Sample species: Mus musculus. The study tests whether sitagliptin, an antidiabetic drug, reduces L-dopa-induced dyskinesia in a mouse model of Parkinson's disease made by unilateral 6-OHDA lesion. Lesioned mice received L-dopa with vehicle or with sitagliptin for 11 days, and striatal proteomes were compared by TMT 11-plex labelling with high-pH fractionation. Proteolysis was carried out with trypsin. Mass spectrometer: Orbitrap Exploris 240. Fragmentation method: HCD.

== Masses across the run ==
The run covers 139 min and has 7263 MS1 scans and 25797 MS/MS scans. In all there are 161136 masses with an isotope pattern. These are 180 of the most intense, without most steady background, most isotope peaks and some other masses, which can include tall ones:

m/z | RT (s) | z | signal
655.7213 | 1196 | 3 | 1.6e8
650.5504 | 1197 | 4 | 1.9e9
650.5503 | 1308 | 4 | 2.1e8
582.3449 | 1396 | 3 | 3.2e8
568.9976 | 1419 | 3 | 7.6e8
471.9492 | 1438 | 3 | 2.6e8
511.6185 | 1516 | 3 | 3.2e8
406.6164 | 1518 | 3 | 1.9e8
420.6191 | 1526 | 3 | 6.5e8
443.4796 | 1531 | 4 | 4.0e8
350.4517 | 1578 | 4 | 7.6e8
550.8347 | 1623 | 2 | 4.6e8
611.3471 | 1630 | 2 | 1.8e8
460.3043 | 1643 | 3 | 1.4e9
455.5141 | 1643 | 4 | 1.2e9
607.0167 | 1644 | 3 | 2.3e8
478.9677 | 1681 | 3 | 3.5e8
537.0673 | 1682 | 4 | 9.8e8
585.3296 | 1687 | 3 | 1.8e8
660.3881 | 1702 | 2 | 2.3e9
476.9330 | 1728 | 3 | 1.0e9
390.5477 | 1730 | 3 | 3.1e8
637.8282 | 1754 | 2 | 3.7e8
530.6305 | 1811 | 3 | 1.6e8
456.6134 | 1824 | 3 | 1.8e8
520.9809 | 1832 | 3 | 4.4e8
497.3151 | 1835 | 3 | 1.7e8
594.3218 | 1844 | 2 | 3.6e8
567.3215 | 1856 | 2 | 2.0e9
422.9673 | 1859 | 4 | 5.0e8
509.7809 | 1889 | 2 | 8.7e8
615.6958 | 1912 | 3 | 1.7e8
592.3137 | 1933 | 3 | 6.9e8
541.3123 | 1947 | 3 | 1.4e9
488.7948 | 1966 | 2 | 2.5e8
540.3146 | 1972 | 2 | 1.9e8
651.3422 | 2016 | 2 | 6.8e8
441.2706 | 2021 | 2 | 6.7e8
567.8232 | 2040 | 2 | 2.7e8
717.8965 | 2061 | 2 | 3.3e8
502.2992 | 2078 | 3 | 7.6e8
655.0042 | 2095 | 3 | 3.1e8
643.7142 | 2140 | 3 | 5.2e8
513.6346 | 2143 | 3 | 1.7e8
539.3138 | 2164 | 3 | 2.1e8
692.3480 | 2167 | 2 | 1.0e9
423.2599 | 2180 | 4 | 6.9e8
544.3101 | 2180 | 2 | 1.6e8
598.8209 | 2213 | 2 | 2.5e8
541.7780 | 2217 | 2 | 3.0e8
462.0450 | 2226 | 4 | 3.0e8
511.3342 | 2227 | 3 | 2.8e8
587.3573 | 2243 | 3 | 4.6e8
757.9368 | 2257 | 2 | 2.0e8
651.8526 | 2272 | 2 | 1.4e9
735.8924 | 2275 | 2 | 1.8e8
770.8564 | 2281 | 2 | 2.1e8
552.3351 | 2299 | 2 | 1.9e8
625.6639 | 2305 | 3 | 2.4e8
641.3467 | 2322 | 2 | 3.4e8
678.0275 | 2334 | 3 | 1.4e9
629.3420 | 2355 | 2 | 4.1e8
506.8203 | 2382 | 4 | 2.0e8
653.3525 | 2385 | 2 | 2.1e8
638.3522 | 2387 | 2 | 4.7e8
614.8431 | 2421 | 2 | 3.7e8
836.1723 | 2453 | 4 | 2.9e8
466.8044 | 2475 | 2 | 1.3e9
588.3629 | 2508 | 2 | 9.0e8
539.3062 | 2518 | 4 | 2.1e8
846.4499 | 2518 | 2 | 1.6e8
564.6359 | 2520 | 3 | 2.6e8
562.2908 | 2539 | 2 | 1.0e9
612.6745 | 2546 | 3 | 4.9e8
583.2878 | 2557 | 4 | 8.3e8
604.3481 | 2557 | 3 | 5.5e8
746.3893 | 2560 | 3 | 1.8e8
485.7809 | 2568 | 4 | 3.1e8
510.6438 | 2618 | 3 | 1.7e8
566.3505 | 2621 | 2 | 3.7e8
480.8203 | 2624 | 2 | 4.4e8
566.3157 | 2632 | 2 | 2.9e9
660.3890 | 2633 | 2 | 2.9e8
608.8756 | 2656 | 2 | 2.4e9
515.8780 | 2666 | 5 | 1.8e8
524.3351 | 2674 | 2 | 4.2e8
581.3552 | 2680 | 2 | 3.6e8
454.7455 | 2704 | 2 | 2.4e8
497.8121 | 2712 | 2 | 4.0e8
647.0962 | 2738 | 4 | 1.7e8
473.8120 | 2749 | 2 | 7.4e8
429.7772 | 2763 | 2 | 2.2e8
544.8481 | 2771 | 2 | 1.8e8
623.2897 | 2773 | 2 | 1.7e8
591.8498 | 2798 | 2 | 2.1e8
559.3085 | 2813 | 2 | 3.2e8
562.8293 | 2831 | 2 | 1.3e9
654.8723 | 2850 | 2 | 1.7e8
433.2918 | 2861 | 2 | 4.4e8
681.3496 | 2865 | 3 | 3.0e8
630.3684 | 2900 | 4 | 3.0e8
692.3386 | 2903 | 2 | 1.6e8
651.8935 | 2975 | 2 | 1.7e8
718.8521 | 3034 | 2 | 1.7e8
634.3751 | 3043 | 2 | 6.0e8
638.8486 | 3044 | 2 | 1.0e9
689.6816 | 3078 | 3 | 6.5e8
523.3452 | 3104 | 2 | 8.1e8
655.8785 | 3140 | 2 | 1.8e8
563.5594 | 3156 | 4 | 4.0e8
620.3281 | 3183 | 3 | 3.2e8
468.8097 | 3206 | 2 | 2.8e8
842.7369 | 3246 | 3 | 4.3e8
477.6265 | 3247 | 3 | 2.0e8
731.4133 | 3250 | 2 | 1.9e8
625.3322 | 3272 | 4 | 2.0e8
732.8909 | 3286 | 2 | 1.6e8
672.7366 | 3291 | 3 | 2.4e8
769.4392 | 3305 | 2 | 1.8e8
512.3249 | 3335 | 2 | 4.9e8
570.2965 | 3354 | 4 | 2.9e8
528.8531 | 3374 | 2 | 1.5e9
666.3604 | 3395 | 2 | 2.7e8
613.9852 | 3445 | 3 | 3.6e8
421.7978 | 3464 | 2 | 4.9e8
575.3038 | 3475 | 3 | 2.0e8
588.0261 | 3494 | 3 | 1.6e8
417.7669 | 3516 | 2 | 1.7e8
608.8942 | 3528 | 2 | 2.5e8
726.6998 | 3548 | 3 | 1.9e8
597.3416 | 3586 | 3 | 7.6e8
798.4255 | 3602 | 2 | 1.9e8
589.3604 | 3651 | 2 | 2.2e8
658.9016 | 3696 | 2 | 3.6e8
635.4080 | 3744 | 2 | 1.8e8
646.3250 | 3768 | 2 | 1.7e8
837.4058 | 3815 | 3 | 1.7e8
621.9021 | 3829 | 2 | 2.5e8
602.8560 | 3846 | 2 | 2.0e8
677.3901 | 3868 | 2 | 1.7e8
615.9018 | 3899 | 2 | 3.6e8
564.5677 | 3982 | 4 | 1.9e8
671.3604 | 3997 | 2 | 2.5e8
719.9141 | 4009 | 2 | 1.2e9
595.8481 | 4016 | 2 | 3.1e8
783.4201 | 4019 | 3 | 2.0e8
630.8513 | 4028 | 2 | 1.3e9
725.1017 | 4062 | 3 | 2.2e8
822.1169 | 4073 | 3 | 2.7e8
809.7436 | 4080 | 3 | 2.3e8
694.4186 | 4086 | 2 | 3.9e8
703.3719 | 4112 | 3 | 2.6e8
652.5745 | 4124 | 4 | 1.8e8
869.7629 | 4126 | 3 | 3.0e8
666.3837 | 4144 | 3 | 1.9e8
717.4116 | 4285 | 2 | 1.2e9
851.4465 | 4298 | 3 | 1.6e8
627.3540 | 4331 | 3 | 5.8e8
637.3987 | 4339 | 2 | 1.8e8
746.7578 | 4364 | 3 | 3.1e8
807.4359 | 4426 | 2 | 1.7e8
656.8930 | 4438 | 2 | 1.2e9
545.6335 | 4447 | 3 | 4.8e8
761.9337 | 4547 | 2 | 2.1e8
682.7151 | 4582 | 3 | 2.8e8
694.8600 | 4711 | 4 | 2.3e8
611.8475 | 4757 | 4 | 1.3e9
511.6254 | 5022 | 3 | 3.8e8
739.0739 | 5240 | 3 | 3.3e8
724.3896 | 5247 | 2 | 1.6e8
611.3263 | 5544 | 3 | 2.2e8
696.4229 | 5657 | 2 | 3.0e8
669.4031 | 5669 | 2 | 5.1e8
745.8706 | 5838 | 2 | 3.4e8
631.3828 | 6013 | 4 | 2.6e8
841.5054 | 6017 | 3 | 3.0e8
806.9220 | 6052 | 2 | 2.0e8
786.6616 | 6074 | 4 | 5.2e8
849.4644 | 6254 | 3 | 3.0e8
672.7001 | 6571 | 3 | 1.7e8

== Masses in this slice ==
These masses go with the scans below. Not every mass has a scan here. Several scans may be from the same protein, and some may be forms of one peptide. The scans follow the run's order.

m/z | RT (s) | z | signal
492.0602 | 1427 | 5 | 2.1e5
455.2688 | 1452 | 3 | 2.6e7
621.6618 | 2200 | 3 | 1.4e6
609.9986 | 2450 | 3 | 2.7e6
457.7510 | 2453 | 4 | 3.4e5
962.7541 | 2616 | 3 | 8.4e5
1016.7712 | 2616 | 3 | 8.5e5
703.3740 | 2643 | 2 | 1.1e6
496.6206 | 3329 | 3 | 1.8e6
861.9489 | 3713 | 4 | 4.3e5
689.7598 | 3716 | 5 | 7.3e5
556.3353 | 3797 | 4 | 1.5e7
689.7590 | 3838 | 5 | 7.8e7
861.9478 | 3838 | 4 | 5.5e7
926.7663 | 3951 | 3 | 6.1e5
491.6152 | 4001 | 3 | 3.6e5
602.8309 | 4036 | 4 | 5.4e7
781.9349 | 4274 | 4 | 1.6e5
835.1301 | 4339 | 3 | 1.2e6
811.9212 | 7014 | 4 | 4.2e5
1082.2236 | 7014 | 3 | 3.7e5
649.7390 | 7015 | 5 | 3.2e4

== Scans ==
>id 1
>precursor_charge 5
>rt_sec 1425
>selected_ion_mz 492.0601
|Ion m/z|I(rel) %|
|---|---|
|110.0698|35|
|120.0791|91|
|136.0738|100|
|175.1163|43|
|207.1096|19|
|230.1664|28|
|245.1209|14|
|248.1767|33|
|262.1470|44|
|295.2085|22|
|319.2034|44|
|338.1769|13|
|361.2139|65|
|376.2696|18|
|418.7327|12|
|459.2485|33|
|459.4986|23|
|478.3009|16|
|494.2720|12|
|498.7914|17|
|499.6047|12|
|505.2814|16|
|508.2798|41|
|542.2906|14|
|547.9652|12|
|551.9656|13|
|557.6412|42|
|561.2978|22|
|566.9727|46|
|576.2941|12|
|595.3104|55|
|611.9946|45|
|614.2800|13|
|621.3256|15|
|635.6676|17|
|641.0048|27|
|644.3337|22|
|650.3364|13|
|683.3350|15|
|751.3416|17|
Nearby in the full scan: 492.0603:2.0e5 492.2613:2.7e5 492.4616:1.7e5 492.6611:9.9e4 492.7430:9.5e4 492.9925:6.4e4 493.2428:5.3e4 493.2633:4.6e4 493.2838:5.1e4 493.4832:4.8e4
Peaks accounted for: 175.1163 = y1 +R, 262.1470 = y2 +S, 361.2139 = y3 +V, 508.2798 = y4 +F, 595.3104 = y5 +S, 751.3416 = y13(2+), 478.3009 = b4(2+), 319.2034 = b4(3+), 505.2814 = b9(3+), 547.9652 = b10(3+) +Q, 566.9727 = b11(3+) +G, 621.3256 = b12(3+) +Y, 650.3364 = b13(3+) +S, 245.1209 = y2-NH3, 120.0791 = Imm-F, 136.0738 = Imm-Y, 230.1664 = tag ion
Candidate: (+229.16)-RPK(+229.16)DSEREGQGYSFVSR (95%)

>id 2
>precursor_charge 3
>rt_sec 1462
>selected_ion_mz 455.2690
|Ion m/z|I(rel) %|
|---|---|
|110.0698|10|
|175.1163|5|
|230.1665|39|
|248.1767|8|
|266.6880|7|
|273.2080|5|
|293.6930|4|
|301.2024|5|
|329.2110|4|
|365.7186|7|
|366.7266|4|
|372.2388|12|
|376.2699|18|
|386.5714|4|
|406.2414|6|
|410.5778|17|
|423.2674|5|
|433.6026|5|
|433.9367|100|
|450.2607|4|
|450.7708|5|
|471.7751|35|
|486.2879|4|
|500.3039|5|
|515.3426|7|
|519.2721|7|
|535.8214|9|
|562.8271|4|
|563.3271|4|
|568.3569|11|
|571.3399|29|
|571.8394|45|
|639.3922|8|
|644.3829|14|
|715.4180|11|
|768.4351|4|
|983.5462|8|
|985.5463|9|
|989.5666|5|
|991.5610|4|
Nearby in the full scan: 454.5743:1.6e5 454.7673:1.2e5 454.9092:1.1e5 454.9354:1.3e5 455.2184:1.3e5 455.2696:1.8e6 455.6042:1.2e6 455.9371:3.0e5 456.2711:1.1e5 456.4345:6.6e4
Peaks accounted for: 376.2699 = y1 +K(+229.16), 266.6880 = y2(2+) +R, 366.7266 = y4(2+) +AE, 423.2674 = y5(2+) +L, 301.2024 = b1 +(+229.16)-A, 372.2388 = b2 +A, 519.2721 = b3 +M(+15.99), 515.3426 = y2-NH3, 644.3829 = y3-NH3, 715.4180 = y4-NH3, 568.3569 = b4-CH4SO, 639.3922 = b5-CH4SO, 768.4351 = b6-CH4SO, 273.2080 = a1, 433.9367 = prec-CH4SO(3+), 230.1665 = tag ion
Candidate: (+229.16)-AAM(+15.99)LAERK(+229.16) (99%)

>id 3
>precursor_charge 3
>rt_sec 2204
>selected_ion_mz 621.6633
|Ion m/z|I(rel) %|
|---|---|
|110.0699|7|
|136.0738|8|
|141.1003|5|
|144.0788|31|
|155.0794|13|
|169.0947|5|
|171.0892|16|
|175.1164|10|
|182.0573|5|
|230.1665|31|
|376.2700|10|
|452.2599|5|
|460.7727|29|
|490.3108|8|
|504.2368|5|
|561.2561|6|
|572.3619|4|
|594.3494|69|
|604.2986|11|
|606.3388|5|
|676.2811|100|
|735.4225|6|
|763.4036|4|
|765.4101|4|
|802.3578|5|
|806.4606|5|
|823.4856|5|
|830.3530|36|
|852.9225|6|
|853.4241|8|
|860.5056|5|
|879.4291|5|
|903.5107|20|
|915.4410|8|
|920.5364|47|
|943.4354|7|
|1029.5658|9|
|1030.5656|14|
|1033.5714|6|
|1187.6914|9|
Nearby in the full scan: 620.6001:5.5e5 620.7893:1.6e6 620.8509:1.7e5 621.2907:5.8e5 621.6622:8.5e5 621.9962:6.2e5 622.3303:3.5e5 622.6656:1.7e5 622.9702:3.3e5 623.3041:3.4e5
Peaks accounted for: 175.1164 = y1 +R, 823.4856 = y5, 920.5364 = y6 +P, 460.7727 = y6(2+), 1187.6914 = y9 +PGI, 594.3494 = y9(2+), 504.2368 = b3 +(+229.16)-GGC(+57.02), 561.2561 = b4 +G, 676.2811 = b5 +D, 830.3530 = b7 +PG, 943.4354 = b8 +I, 572.3619 = y3-NH3, 735.4225 = y4-NH3, 806.4606 = y5-NH3, 903.5107 = y6-NH3, 452.2599 = y6-NH3(2+), 802.3578 = a7, 915.4410 = a8, 141.1003 = internal PA-CO, 155.0794 = internal PG, 169.0947 = internal PA, 136.0738 = Imm-Y, 230.1665 = tag ion
Candidate: (+229.16)-GGC(+57.02)GDPGIPAYGK(+229.16)R (99%)

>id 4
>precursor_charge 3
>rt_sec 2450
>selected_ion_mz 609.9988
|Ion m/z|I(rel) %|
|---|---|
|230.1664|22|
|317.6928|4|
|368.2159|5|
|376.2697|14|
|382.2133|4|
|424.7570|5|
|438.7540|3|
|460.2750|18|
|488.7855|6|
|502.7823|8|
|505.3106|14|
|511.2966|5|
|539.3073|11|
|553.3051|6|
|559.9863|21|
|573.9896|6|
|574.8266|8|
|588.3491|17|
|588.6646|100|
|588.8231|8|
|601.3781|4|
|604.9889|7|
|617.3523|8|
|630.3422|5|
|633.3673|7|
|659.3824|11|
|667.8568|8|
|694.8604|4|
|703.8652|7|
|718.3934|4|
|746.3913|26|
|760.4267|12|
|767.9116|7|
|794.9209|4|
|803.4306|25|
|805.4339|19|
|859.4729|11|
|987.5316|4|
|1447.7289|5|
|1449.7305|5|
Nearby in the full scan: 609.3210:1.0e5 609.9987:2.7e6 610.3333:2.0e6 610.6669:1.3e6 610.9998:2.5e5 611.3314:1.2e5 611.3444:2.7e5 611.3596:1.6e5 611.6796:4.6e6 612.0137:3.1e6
Peaks accounted for: 376.2697 = y1 +K(+229.16), 505.3106 = y2 +E, 317.6928 = b3(2+) +(+229.16)-TFR, 382.2133 = b4(2+) +E, 438.7540 = b5(2+) +L, 502.7823 = b6(2+) +Q, 553.3051 = b7(2+) +T, 588.8231 = b8(2+) +A, 588.3491 = y3-CH4SO, 659.3824 = y4-CH4SO, 760.4267 = y5-CH4SO, 617.3523 = b3-NH3, 746.3913 = b4-NH3, 859.4729 = b5-NH3, 987.5316 = b6-NH3, 588.6646 = prec-CH4SO(3+), 230.1664 = tag ion
Candidate: (+229.16)-TFRELQTAM(+15.99)EK(+229.16) (99%)

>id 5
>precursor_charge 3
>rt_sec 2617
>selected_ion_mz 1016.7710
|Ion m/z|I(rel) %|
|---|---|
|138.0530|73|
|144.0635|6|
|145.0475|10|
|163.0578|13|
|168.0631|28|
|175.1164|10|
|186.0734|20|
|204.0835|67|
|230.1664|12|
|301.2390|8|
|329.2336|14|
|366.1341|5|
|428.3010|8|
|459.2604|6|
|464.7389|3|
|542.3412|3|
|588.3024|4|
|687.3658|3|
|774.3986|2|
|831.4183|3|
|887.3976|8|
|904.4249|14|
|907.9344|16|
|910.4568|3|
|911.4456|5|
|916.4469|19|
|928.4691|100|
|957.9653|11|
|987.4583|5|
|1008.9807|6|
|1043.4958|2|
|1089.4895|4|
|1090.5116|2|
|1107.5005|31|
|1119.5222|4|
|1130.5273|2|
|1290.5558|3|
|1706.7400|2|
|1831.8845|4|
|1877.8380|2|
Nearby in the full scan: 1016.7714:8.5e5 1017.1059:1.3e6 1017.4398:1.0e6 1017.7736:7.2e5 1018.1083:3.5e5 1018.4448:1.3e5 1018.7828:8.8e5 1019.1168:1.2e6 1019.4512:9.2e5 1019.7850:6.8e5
Peaks accounted for: 175.1164 = y1 +R, 459.2604 = y4 +NAV, 588.3024 = y5 +E, 687.3658 = y6 +V, 774.3986 = y7 +S, 831.4183 = y8 +G, 928.4691 = y9 +P, 464.7389 = y9(2+), 1043.4958 = y10 +D, 1130.5273 = y11 +S, 1290.5558 = y12 +C(+57.02), 329.2336 = b1 +(+229.16)-V, 428.3010 = b2 +V, 542.3412 = b3 +N, 904.4249 = b6 +C(+57.02)SD, 910.4568 = y9-H2O, 911.4456 = y9-NH3, 887.3976 = b6-NH3, 301.2390 = a1, 138.0530 = ox HexNAc fragment, 144.0635 = ox HexNAc fragment, 168.0631 = ox HexNAc-2H2O, 186.0734 = ox HexNAc-H2O, 204.0835 = ox HexNAc, 366.1341 = ox HexHexNAc, 916.4469 = Y0(2+), 1119.5222 = Y2(2+), 1831.8845 = Y0, 230.1664 = tag ion
Candidate: (+229.16)-VVNC(+57.02)SDPGSVENAVR, glycosylated (about 1216 Da of glycan, composition uncertain) (90%)

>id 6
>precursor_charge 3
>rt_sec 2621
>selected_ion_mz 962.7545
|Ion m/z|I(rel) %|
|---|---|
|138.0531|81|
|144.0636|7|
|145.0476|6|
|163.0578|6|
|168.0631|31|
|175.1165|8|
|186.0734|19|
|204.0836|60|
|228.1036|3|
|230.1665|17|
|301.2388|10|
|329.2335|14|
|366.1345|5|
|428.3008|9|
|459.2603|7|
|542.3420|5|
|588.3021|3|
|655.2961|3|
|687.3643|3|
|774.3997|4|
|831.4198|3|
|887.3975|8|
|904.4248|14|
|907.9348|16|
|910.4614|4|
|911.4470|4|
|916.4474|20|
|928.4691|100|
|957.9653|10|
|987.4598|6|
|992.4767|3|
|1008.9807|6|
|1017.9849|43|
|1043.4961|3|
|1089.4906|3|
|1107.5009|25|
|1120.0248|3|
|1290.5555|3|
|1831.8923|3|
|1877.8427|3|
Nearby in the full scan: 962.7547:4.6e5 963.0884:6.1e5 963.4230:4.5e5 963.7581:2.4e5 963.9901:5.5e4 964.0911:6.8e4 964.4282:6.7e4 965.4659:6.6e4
Peaks accounted for: 175.1165 = y1 +R, 459.2603 = y4 +NAV, 588.3021 = y5 +E, 774.3997 = y7 +SV, 831.4198 = y8 +G, 928.4691 = y9 +P, 1043.4961 = y10 +D, 1290.5555 = y12 +C(+57.02)S, 329.2335 = b1 +(+229.16)-V, 428.3008 = b2 +V, 542.3420 = b3 +N, 904.4248 = b6 +C(+57.02)SD, 910.4614 = y9-H2O, 911.4470 = y9-NH3, 887.3975 = b6-NH3, 301.2388 = a1, 138.0531 = ox HexNAc fragment, 144.0636 = ox HexNAc fragment, 168.0631 = ox HexNAc-2H2O, 186.0734 = ox HexNAc-H2O, 204.0836 = ox HexNAc, 366.1345 = ox HexHexNAc, 916.4474 = Y0(2+), 1017.9849 = Y1(2+), 1831.8923 = Y0, 230.1665 = tag ion
Candidate: (+229.16)-VVNC(+57.02)SDPGSVENAVR carrying about 1054 Da of N-glycan of unsettled composition (90%)

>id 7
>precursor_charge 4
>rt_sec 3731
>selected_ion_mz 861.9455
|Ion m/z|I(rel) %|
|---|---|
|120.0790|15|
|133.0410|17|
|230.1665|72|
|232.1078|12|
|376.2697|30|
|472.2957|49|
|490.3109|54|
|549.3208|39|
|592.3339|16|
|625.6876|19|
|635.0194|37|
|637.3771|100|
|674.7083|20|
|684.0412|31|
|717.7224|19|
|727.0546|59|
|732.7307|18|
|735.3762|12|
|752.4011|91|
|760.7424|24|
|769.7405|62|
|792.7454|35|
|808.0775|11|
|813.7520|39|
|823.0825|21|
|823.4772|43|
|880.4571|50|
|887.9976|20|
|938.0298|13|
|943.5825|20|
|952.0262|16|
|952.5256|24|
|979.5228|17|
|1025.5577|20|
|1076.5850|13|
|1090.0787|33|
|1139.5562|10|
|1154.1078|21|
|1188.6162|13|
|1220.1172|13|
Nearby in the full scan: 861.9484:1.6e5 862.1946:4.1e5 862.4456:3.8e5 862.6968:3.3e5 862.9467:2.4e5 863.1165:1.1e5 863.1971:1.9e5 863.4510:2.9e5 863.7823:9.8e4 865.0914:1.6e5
Peaks accounted for: 376.2697 = y1 +K(+229.16), 490.3109 = y2 +N, 637.3771 = y3 +F, 943.5825 = b5, 472.2957 = b5(2+), 823.4772 = b9(2+), 549.3208 = b9(3+), 887.9976 = b10(2+) +E, 592.3339 = b10(3+), 952.0262 = b11(2+) +Q, 635.0194 = b11(3+), 1025.5577 = b12(2+) +F, 684.0412 = b12(3+), 1090.0787 = b13(2+) +E, 727.0546 = b13(3+), 1154.1078 = b14(2+) +Q, 769.7405 = b14(3+), 823.0825 = b15(3+) +C(+57.02), 120.0790 = Imm-F, 133.0410 = Imm-C(cam), 230.1665 = tag ion, 952.5256 = b11(2+) 13C
Candidate: (+229.16)-LGK(+229.16)ADETK(+229.16)DEQFEQC(+57.02)VQNFNK(+229.16) (90%)

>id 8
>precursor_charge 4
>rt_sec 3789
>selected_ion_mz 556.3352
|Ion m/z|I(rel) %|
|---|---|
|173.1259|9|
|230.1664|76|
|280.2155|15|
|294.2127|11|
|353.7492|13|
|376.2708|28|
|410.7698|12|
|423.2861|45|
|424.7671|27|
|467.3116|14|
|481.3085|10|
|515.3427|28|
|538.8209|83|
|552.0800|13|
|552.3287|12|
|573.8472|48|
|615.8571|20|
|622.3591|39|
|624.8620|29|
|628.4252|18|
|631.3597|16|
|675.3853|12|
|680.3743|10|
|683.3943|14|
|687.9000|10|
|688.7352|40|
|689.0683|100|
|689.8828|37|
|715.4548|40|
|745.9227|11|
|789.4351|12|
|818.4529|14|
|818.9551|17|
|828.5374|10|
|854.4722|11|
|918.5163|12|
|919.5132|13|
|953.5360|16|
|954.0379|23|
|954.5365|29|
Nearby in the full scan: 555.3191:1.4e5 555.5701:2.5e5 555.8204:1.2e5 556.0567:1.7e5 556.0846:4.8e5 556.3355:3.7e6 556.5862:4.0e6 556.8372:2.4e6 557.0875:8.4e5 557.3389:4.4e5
Peaks accounted for: 376.2708 = y1 +K(+229.16), 423.2861 = y5(2+), 573.8472 = y8(2+) +ATE, 631.3597 = y9(2+) +D, 687.9000 = y10(2+) +L, 818.4529 = y12(2+) +FN, 294.2127 = b1(2+) +(+229.16)-K(+229.16), 424.7671 = b3(2+) +FN, 481.3085 = b4(2+) +L, 538.8209 = b5(2+) +D, 624.8620 = b7(2+) +AT, 745.9227 = b9(2+) +EL, 789.4351 = b10(2+) +S, 515.3427 = y2-NH3, 628.4252 = y3-NH3, 715.4548 = y4-NH3, 828.5374 = y5-NH3, 622.3591 = y9-H2O(2+), 615.8571 = b7-H2O(2+), 680.3743 = b8-H2O(2+), 552.0800 = prec-NH3(4+), 230.1664 = tag ion, 552.3287 = prec-NH3(4+) 13C, 818.9551 = y12(2+) 13C
Candidate: (+229.16)-K(+229.16)FNLDATELSIRK(+229.16) (99%)

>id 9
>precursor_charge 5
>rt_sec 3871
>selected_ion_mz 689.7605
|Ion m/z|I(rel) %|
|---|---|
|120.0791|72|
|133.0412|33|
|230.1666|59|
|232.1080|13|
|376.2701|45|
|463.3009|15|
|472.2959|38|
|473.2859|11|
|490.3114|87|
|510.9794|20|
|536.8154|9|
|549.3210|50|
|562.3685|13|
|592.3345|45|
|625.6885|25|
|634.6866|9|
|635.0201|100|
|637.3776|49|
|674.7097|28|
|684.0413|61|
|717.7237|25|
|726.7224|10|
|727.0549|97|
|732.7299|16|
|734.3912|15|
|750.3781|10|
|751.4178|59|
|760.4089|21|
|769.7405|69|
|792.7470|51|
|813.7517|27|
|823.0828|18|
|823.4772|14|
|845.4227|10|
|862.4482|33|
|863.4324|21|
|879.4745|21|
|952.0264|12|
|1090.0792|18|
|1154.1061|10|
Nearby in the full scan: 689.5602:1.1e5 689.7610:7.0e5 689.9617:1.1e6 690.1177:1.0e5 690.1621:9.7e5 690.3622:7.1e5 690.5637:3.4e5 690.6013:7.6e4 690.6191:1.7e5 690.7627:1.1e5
Same neutral mass as scan 7, at another charge, but 2 min later. The peaks in common include scan 7's b13(2+), b13(3+), b14(2+), b14(3+), b15(3+), y1, y2 and y3.
Peaks accounted for: 376.2701 = y1 +K(+229.16), 490.3114 = y2 +N, 637.3776 = y3 +F, 751.4178 = y4 +N, 879.4745 = y5 +Q, 472.2959 = b5(2+), 536.8154 = b6(2+) +E, 510.9794 = b8(3+) +TK(+229.16), 823.4772 = b9(2+) +D, 549.3210 = b9(3+), 592.3345 = b10(3+) +E, 952.0264 = b11(2+) +Q, 635.0201 = b11(3+), 684.0413 = b12(3+) +F, 1090.0792 = b13(2+) +E, 727.0549 = b13(3+), 1154.1061 = b14(2+) +Q, 769.7405 = b14(3+), 823.0828 = b15(3+) +C(+57.02), 473.2859 = y2-NH3, 734.3912 = y4-NH3, 862.4482 = y5-NH3, 120.0791 = Imm-F, 133.0412 = Imm-C(cam), 230.1666 = tag ion
Candidate: (+229.16)-LGK(+229.16)ADETK(+229.16)DEQFEQC(+57.02)VQNFNK(+229.16) (99%)

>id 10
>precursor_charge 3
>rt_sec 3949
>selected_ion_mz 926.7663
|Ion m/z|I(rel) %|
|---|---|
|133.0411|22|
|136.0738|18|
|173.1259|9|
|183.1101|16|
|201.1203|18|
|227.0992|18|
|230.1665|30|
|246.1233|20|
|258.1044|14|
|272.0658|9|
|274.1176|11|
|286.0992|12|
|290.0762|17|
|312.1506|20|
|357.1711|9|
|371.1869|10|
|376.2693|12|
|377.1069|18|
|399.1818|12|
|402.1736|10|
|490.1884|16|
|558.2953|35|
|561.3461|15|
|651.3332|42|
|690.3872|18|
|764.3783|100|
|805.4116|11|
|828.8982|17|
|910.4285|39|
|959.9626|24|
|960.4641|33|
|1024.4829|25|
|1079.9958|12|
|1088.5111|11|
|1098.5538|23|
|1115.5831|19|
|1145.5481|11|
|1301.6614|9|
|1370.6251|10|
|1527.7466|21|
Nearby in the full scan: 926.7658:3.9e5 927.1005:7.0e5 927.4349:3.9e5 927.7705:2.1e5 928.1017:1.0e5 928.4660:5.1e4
Peaks accounted for: 376.2693 = y1 +K(+229.16), 561.3461 = y3 +AN, 690.3872 = y4 +E, 805.4116 = y5 +D, 1115.5831 = y8 +PGR, 558.2953 = y8(2+), 1301.6614 = y9 +W, 651.3332 = y9(2+), 1527.7466 = y11 +PE, 764.3783 = y11(2+), 828.8982 = y12(2+) +E, 910.4285 = y13(2+) +Y, 959.9626 = y14(2+) +V, 1024.4829 = y15(2+) +E, 1088.5111 = y16(2+) +Q, 201.1203 = b2 +LS, 490.1884 = b4 +EC(+57.02), 1098.5538 = y8-NH3, 1079.9958 = y16-NH3(2+), 183.1101 = b2-H2O, 312.1506 = b3-H2O, 173.1259 = a2, 227.0992 = internal EP, 246.1233 = internal C(+57.02)L-CO, 258.1044 = internal QE, 272.0658 = internal EC(+57.02)-H2O, 274.1176 = internal C(+57.02)L, 290.0762 = internal EC(+57.02), 357.1711 = internal QEV, 371.1869 = internal LQE, 377.1069 = internal SEC(+57.02), 402.1736 = internal C(+57.02)LQ, 133.0411 = Imm-C(cam), 136.0738 = Imm-Y, 230.1665 = tag ion, 960.4641 = y14(2+) 13C
Candidate: LSEC(+57.02)LQEVYEPEWPGRDEANK(+229.16) (99%)

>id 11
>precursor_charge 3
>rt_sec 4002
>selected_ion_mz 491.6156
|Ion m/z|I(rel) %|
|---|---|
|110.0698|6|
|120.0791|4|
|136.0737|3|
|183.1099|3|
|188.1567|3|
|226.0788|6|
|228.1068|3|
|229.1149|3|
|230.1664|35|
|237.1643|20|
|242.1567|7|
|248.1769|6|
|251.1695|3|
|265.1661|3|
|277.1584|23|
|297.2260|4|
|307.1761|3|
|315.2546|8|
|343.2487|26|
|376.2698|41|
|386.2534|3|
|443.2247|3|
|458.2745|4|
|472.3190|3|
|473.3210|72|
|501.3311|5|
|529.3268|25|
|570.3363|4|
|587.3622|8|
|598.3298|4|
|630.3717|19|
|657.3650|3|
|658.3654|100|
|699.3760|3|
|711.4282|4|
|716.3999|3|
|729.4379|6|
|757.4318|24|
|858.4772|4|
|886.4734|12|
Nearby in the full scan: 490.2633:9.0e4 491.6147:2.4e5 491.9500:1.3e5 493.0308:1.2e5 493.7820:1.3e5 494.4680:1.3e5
Peaks accounted for: 376.2698 = y1 +K(+229.16), 473.3210 = y2 +P, 237.1643 = y2(2+), 587.3622 = y3 +N, 716.3999 = y4 +E, 343.2487 = b1 +(+229.16)-L, 529.3268 = b2 +W, 658.3654 = b3 +E, 757.4318 = b4 +V, 886.4734 = b5 +E, 570.3363 = y3-NH3, 699.3760 = y4-NH3, 315.2546 = a1, 501.3311 = a2, 630.3717 = a3, 729.4379 = a4, 858.4772 = a5, 229.1149 = internal EV, 230.1664 = tag ion
Candidate: (+229.16)-LWEVENPK(+229.16) (99%)

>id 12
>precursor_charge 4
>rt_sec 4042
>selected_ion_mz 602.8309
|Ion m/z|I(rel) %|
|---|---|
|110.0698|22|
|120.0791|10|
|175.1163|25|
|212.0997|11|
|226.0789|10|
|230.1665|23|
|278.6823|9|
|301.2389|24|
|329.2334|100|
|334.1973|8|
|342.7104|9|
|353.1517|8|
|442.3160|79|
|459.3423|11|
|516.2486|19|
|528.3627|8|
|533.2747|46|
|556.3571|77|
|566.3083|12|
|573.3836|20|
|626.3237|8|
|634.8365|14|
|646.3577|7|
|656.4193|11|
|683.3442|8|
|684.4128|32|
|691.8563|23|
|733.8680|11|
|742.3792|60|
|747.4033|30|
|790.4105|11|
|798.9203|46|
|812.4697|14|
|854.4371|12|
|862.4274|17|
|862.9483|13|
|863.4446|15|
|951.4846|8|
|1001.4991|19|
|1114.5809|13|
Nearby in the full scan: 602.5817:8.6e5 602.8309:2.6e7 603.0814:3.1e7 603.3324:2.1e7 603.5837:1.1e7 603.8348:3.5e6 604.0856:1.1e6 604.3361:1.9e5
Peaks accounted for: 175.1163 = y1 +R, 533.2747 = y4 +PNF, 646.3577 = y5 +L, 747.4033 = y6 +T, 862.4274 = y7 +D, 566.3083 = y9(2+) +IR, 634.8365 = y10(2+) +H, 691.8563 = y11(2+) +N, 742.3792 = y12(2+) +T, 798.9203 = y13(2+) +L, 862.9483 = y14(2+) +Q, 329.2334 = b1 +(+229.16)-V, 442.3160 = b2 +L, 556.3571 = b3 +N, 684.4128 = b4 +Q, 812.4697 = b5 +Q, 516.2486 = y4-NH3, 1001.4991 = y8-NH3, 1114.5809 = y9-NH3, 626.3237 = y10-NH3(2+), 683.3442 = y11-NH3(2+), 733.8680 = y12-NH3(2+), 790.4105 = y13-NH3(2+), 854.4371 = y14-NH3(2+), 301.2389 = a1, 528.3627 = a3, 656.4193 = a4, 212.0997 = internal PN, 353.1517 = internal TNH, 110.0698 = Imm-H, 120.0791 = Imm-F, 230.1665 = tag ion, 863.4446 = y14(2+) 13C
Candidate: (+229.16)-VLNQQLTNHIRDTLPNFR (99%)

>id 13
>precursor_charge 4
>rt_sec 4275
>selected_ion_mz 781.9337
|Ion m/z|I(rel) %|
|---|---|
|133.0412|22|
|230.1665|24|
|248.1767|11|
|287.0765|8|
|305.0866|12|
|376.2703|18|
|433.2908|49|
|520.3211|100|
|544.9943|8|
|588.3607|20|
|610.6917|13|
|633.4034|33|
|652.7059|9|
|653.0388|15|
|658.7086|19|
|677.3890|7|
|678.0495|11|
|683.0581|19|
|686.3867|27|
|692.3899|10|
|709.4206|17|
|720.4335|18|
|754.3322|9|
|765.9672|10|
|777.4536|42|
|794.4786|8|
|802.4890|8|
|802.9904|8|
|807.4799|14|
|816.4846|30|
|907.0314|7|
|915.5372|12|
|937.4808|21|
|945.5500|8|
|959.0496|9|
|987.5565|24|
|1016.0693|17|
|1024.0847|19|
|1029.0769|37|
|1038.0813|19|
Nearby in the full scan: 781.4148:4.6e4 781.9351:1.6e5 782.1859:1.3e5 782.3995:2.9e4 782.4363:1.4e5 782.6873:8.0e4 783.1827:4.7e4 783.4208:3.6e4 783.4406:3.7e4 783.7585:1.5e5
Peaks accounted for: 376.2703 = y1 +K(+229.16), 433.2908 = y2 +G, 520.3211 = y3 +S, 633.4034 = y4 +L, 720.4335 = y5 +S, 777.4536 = y6 +G, 937.4808 = y7 +C(+57.02), 588.3607 = b6(2+), 709.4206 = b8(2+) +LE, 765.9672 = b9(2+) +L, 816.4846 = b10(2+) +T, 915.5372 = b12(2+) +PT, 610.6917 = b12(3+), 959.0496 = b13(2+) +S, 987.5565 = b14(2+) +G, 658.7086 = b14(3+), 1038.0813 = b15(2+) +T, 692.3899 = b15(3+), 807.4799 = b10-H2O(2+), 1029.0769 = b15-H2O(2+), 287.0765 = internal C(+57.02)GS-H2O, 305.0866 = internal C(+57.02)GS, 133.0412 = Imm-C(cam), 230.1665 = tag ion
Candidate: (+229.16)-AFVK(+229.16)RDLELTPTSGTLC(+57.02)GSLSGK(+229.16) (99%)

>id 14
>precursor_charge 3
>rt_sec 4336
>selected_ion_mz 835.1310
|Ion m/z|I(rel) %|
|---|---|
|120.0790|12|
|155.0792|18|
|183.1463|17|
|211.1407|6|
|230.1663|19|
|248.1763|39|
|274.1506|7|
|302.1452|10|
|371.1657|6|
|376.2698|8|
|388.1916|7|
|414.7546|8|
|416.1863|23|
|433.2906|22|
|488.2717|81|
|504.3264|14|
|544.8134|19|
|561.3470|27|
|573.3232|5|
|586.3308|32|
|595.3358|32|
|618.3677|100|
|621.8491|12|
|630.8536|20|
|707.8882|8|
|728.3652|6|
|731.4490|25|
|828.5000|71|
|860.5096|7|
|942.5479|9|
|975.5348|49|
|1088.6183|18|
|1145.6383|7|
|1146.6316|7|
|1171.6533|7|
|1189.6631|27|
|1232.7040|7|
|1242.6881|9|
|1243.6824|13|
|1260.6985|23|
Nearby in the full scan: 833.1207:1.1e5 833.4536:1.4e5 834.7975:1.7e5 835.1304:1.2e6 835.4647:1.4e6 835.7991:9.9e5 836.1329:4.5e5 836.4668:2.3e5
Peaks accounted for: 376.2698 = y1 +K(+229.16), 860.5096 = b5, 975.5348 = b6 +D, 488.2717 = b6(2+), 1088.6183 = b7 +I, 544.8134 = b7(2+), 1145.6383 = b8 +G, 573.3232 = b8(2+), 120.0790 = Imm-F, 230.1663 = tag ion, 1146.6316 = b8 13C
Candidate: (+229.16)-VRFEVDIGYSEAVIGLFK(+229.16) as its M+3 isotope (40%)

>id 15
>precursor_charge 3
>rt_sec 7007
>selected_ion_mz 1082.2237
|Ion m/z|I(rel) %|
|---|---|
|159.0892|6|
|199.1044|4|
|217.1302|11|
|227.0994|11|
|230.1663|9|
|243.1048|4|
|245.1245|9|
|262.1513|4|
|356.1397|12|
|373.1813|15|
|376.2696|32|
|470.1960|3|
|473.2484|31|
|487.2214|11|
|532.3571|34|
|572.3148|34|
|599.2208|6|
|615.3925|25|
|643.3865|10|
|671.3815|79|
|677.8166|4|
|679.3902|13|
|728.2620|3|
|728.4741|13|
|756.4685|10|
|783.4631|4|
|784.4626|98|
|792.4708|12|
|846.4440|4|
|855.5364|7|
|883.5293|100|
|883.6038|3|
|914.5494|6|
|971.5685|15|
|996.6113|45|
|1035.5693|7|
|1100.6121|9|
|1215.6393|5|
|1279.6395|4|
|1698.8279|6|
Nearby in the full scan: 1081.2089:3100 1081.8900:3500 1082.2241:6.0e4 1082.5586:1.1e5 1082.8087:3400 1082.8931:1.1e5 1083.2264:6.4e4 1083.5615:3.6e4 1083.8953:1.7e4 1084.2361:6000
Peaks accounted for: 376.2696 = y1 +K(+229.16), 532.3571 = y3 +GV, 679.3902 = y4 +M(+15.99), 792.4708 = y5 +L, 1035.5693 = y7 +GW, 1279.6395 = y9 +DE, 473.2484 = b3 +(+229.16)-AGD, 572.3148 = b4 +V, 671.3815 = b5 +V, 784.4626 = b6 +L, 883.5293 = b7 +V, 996.6113 = b8 +I, 615.3925 = y4-CH4SO, 728.4741 = y5-CH4SO, 914.5494 = y6-CH4SO, 971.5685 = y7-CH4SO, 1100.6121 = y8-CH4SO, 1215.6393 = y9-CH4SO, 1698.8279 = y13-CH4SO, 643.3865 = a5, 756.4685 = a6, 855.5364 = a7, 199.1044 = internal PE-CO, 217.1302 = internal PF-CO, 227.0994 = internal PE, 243.1048 = internal QN, 245.1245 = internal PF, 356.1397 = internal PEE, 373.1813 = internal PFQ, 487.2214 = internal PFQN, 599.2208 = internal PEEQD, 728.2620 = internal PEEQDE, 159.0892 = Imm-W, 230.1663 = tag ion
Candidate: (+229.16)-AGDVVLVIPFQNPEEQDEGWLM(+15.99)GVK(+229.16) (99%)

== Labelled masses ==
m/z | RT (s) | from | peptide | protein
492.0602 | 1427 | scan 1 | (+229.16)-RPK(+229.16)DSEREGQGYSFVSR | Mpp2
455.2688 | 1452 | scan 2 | (+229.16)-AAM(+15.99)LAERK(+229.16) | Dnm3
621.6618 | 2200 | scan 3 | (+229.16)-GGC(+57.02)GDPGIPAYGK(+229.16)R | Csmd1
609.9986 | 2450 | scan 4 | (+229.16)-TFRELQTAM(+15.99)EK(+229.16) | Mpp2
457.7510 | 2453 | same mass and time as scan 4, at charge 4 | (+229.16)-TFRELQTAM(+15.99)EK(+229.16) | Mpp2
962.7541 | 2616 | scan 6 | (+229.16)-VVNC(+57.02)SDPGSVENAVR with an N-glycan of about 1054 Da, composition not settled | Csmd1
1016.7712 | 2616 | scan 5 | (+229.16)-VVNC(+57.02)SDPGSVENAVR, glycosylated (about 1216 Da of glycan, composition uncertain) | Csmd1
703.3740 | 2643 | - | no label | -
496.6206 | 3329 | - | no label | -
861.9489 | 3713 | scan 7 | (+229.16)-LGK(+229.16)ADETK(+229.16)DEQFEQC(+57.02)VQNFNK(+229.16) | Bin1
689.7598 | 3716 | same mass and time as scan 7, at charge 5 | (+229.16)-LGK(+229.16)ADETK(+229.16)DEQFEQC(+57.02)VQNFNK(+229.16) | Bin1
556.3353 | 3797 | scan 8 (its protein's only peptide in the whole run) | (+229.16)-K(+229.16)FNLDATELSIRK(+229.16) | Stx6 (rests on one peptide)
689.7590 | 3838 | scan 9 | (+229.16)-LGK(+229.16)ADETK(+229.16)DEQFEQC(+57.02)VQNFNK(+229.16) | Bin1
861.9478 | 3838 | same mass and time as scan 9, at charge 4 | (+229.16)-LGK(+229.16)ADETK(+229.16)DEQFEQC(+57.02)VQNFNK(+229.16) | Bin1
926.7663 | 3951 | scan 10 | LSEC(+57.02)LQEVYEPEWPGRDEANK(+229.16) | Bin1
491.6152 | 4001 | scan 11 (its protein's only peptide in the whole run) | (+229.16)-LWEVENPK(+229.16) | Wdr70 (rests on one peptide)
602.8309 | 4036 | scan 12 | (+229.16)-VLNQQLTNHIRDTLPNFR | Dnm3
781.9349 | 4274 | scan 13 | (+229.16)-AFVK(+229.16)RDLELTPTSGTLC(+57.02)GSLSGK(+229.16) | Mpp2
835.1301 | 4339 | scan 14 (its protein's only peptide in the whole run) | (+229.16)-VRFEVDIGYSEAVIGLFK(+229.16) as its M+3 isotope (only a guess) | Smarcal1, if the peptide is right (rests on one peptide)
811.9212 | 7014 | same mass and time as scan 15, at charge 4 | (+229.16)-AGDVVLVIPFQNPEEQDEGWLM(+15.99)GVK(+229.16) | Bin1
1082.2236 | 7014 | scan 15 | (+229.16)-AGDVVLVIPFQNPEEQDEGWLM(+15.99)GVK(+229.16) | Bin1
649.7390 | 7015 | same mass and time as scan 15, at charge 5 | (+229.16)-AGDVVLVIPFQNPEEQDEGWLM(+15.99)GVK(+229.16) | Bin1

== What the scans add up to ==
- Scans 1, 4 and 13: 3 peptides of MAGUK p55 subfamily member 2 (Mpp2, Q9WV34). These scans cover residues 294-316, 388-404 and 528-538 of its 552 residues.
- Scans 2 and 12: 2 peptides of Dynamin-3 (Dnm3, Q8BZ98). These scans cover residues 250-257 and 280-297 of its 863 residues.
- Scans 3, 5 and 6: 2 peptides of CUB and sushi domain-containing protein 1 (Csmd1, Q923L3). These scans cover residues 525-538 and 2793-2807 of its 3564 residues.
- Scans 7, 9, 10 and 15: 3 peptides of Myc box-dependent-interacting protein 1 (Bin1, O08539). These scans cover residues 33-53, 82-102 and 538-562 of its 588 residues.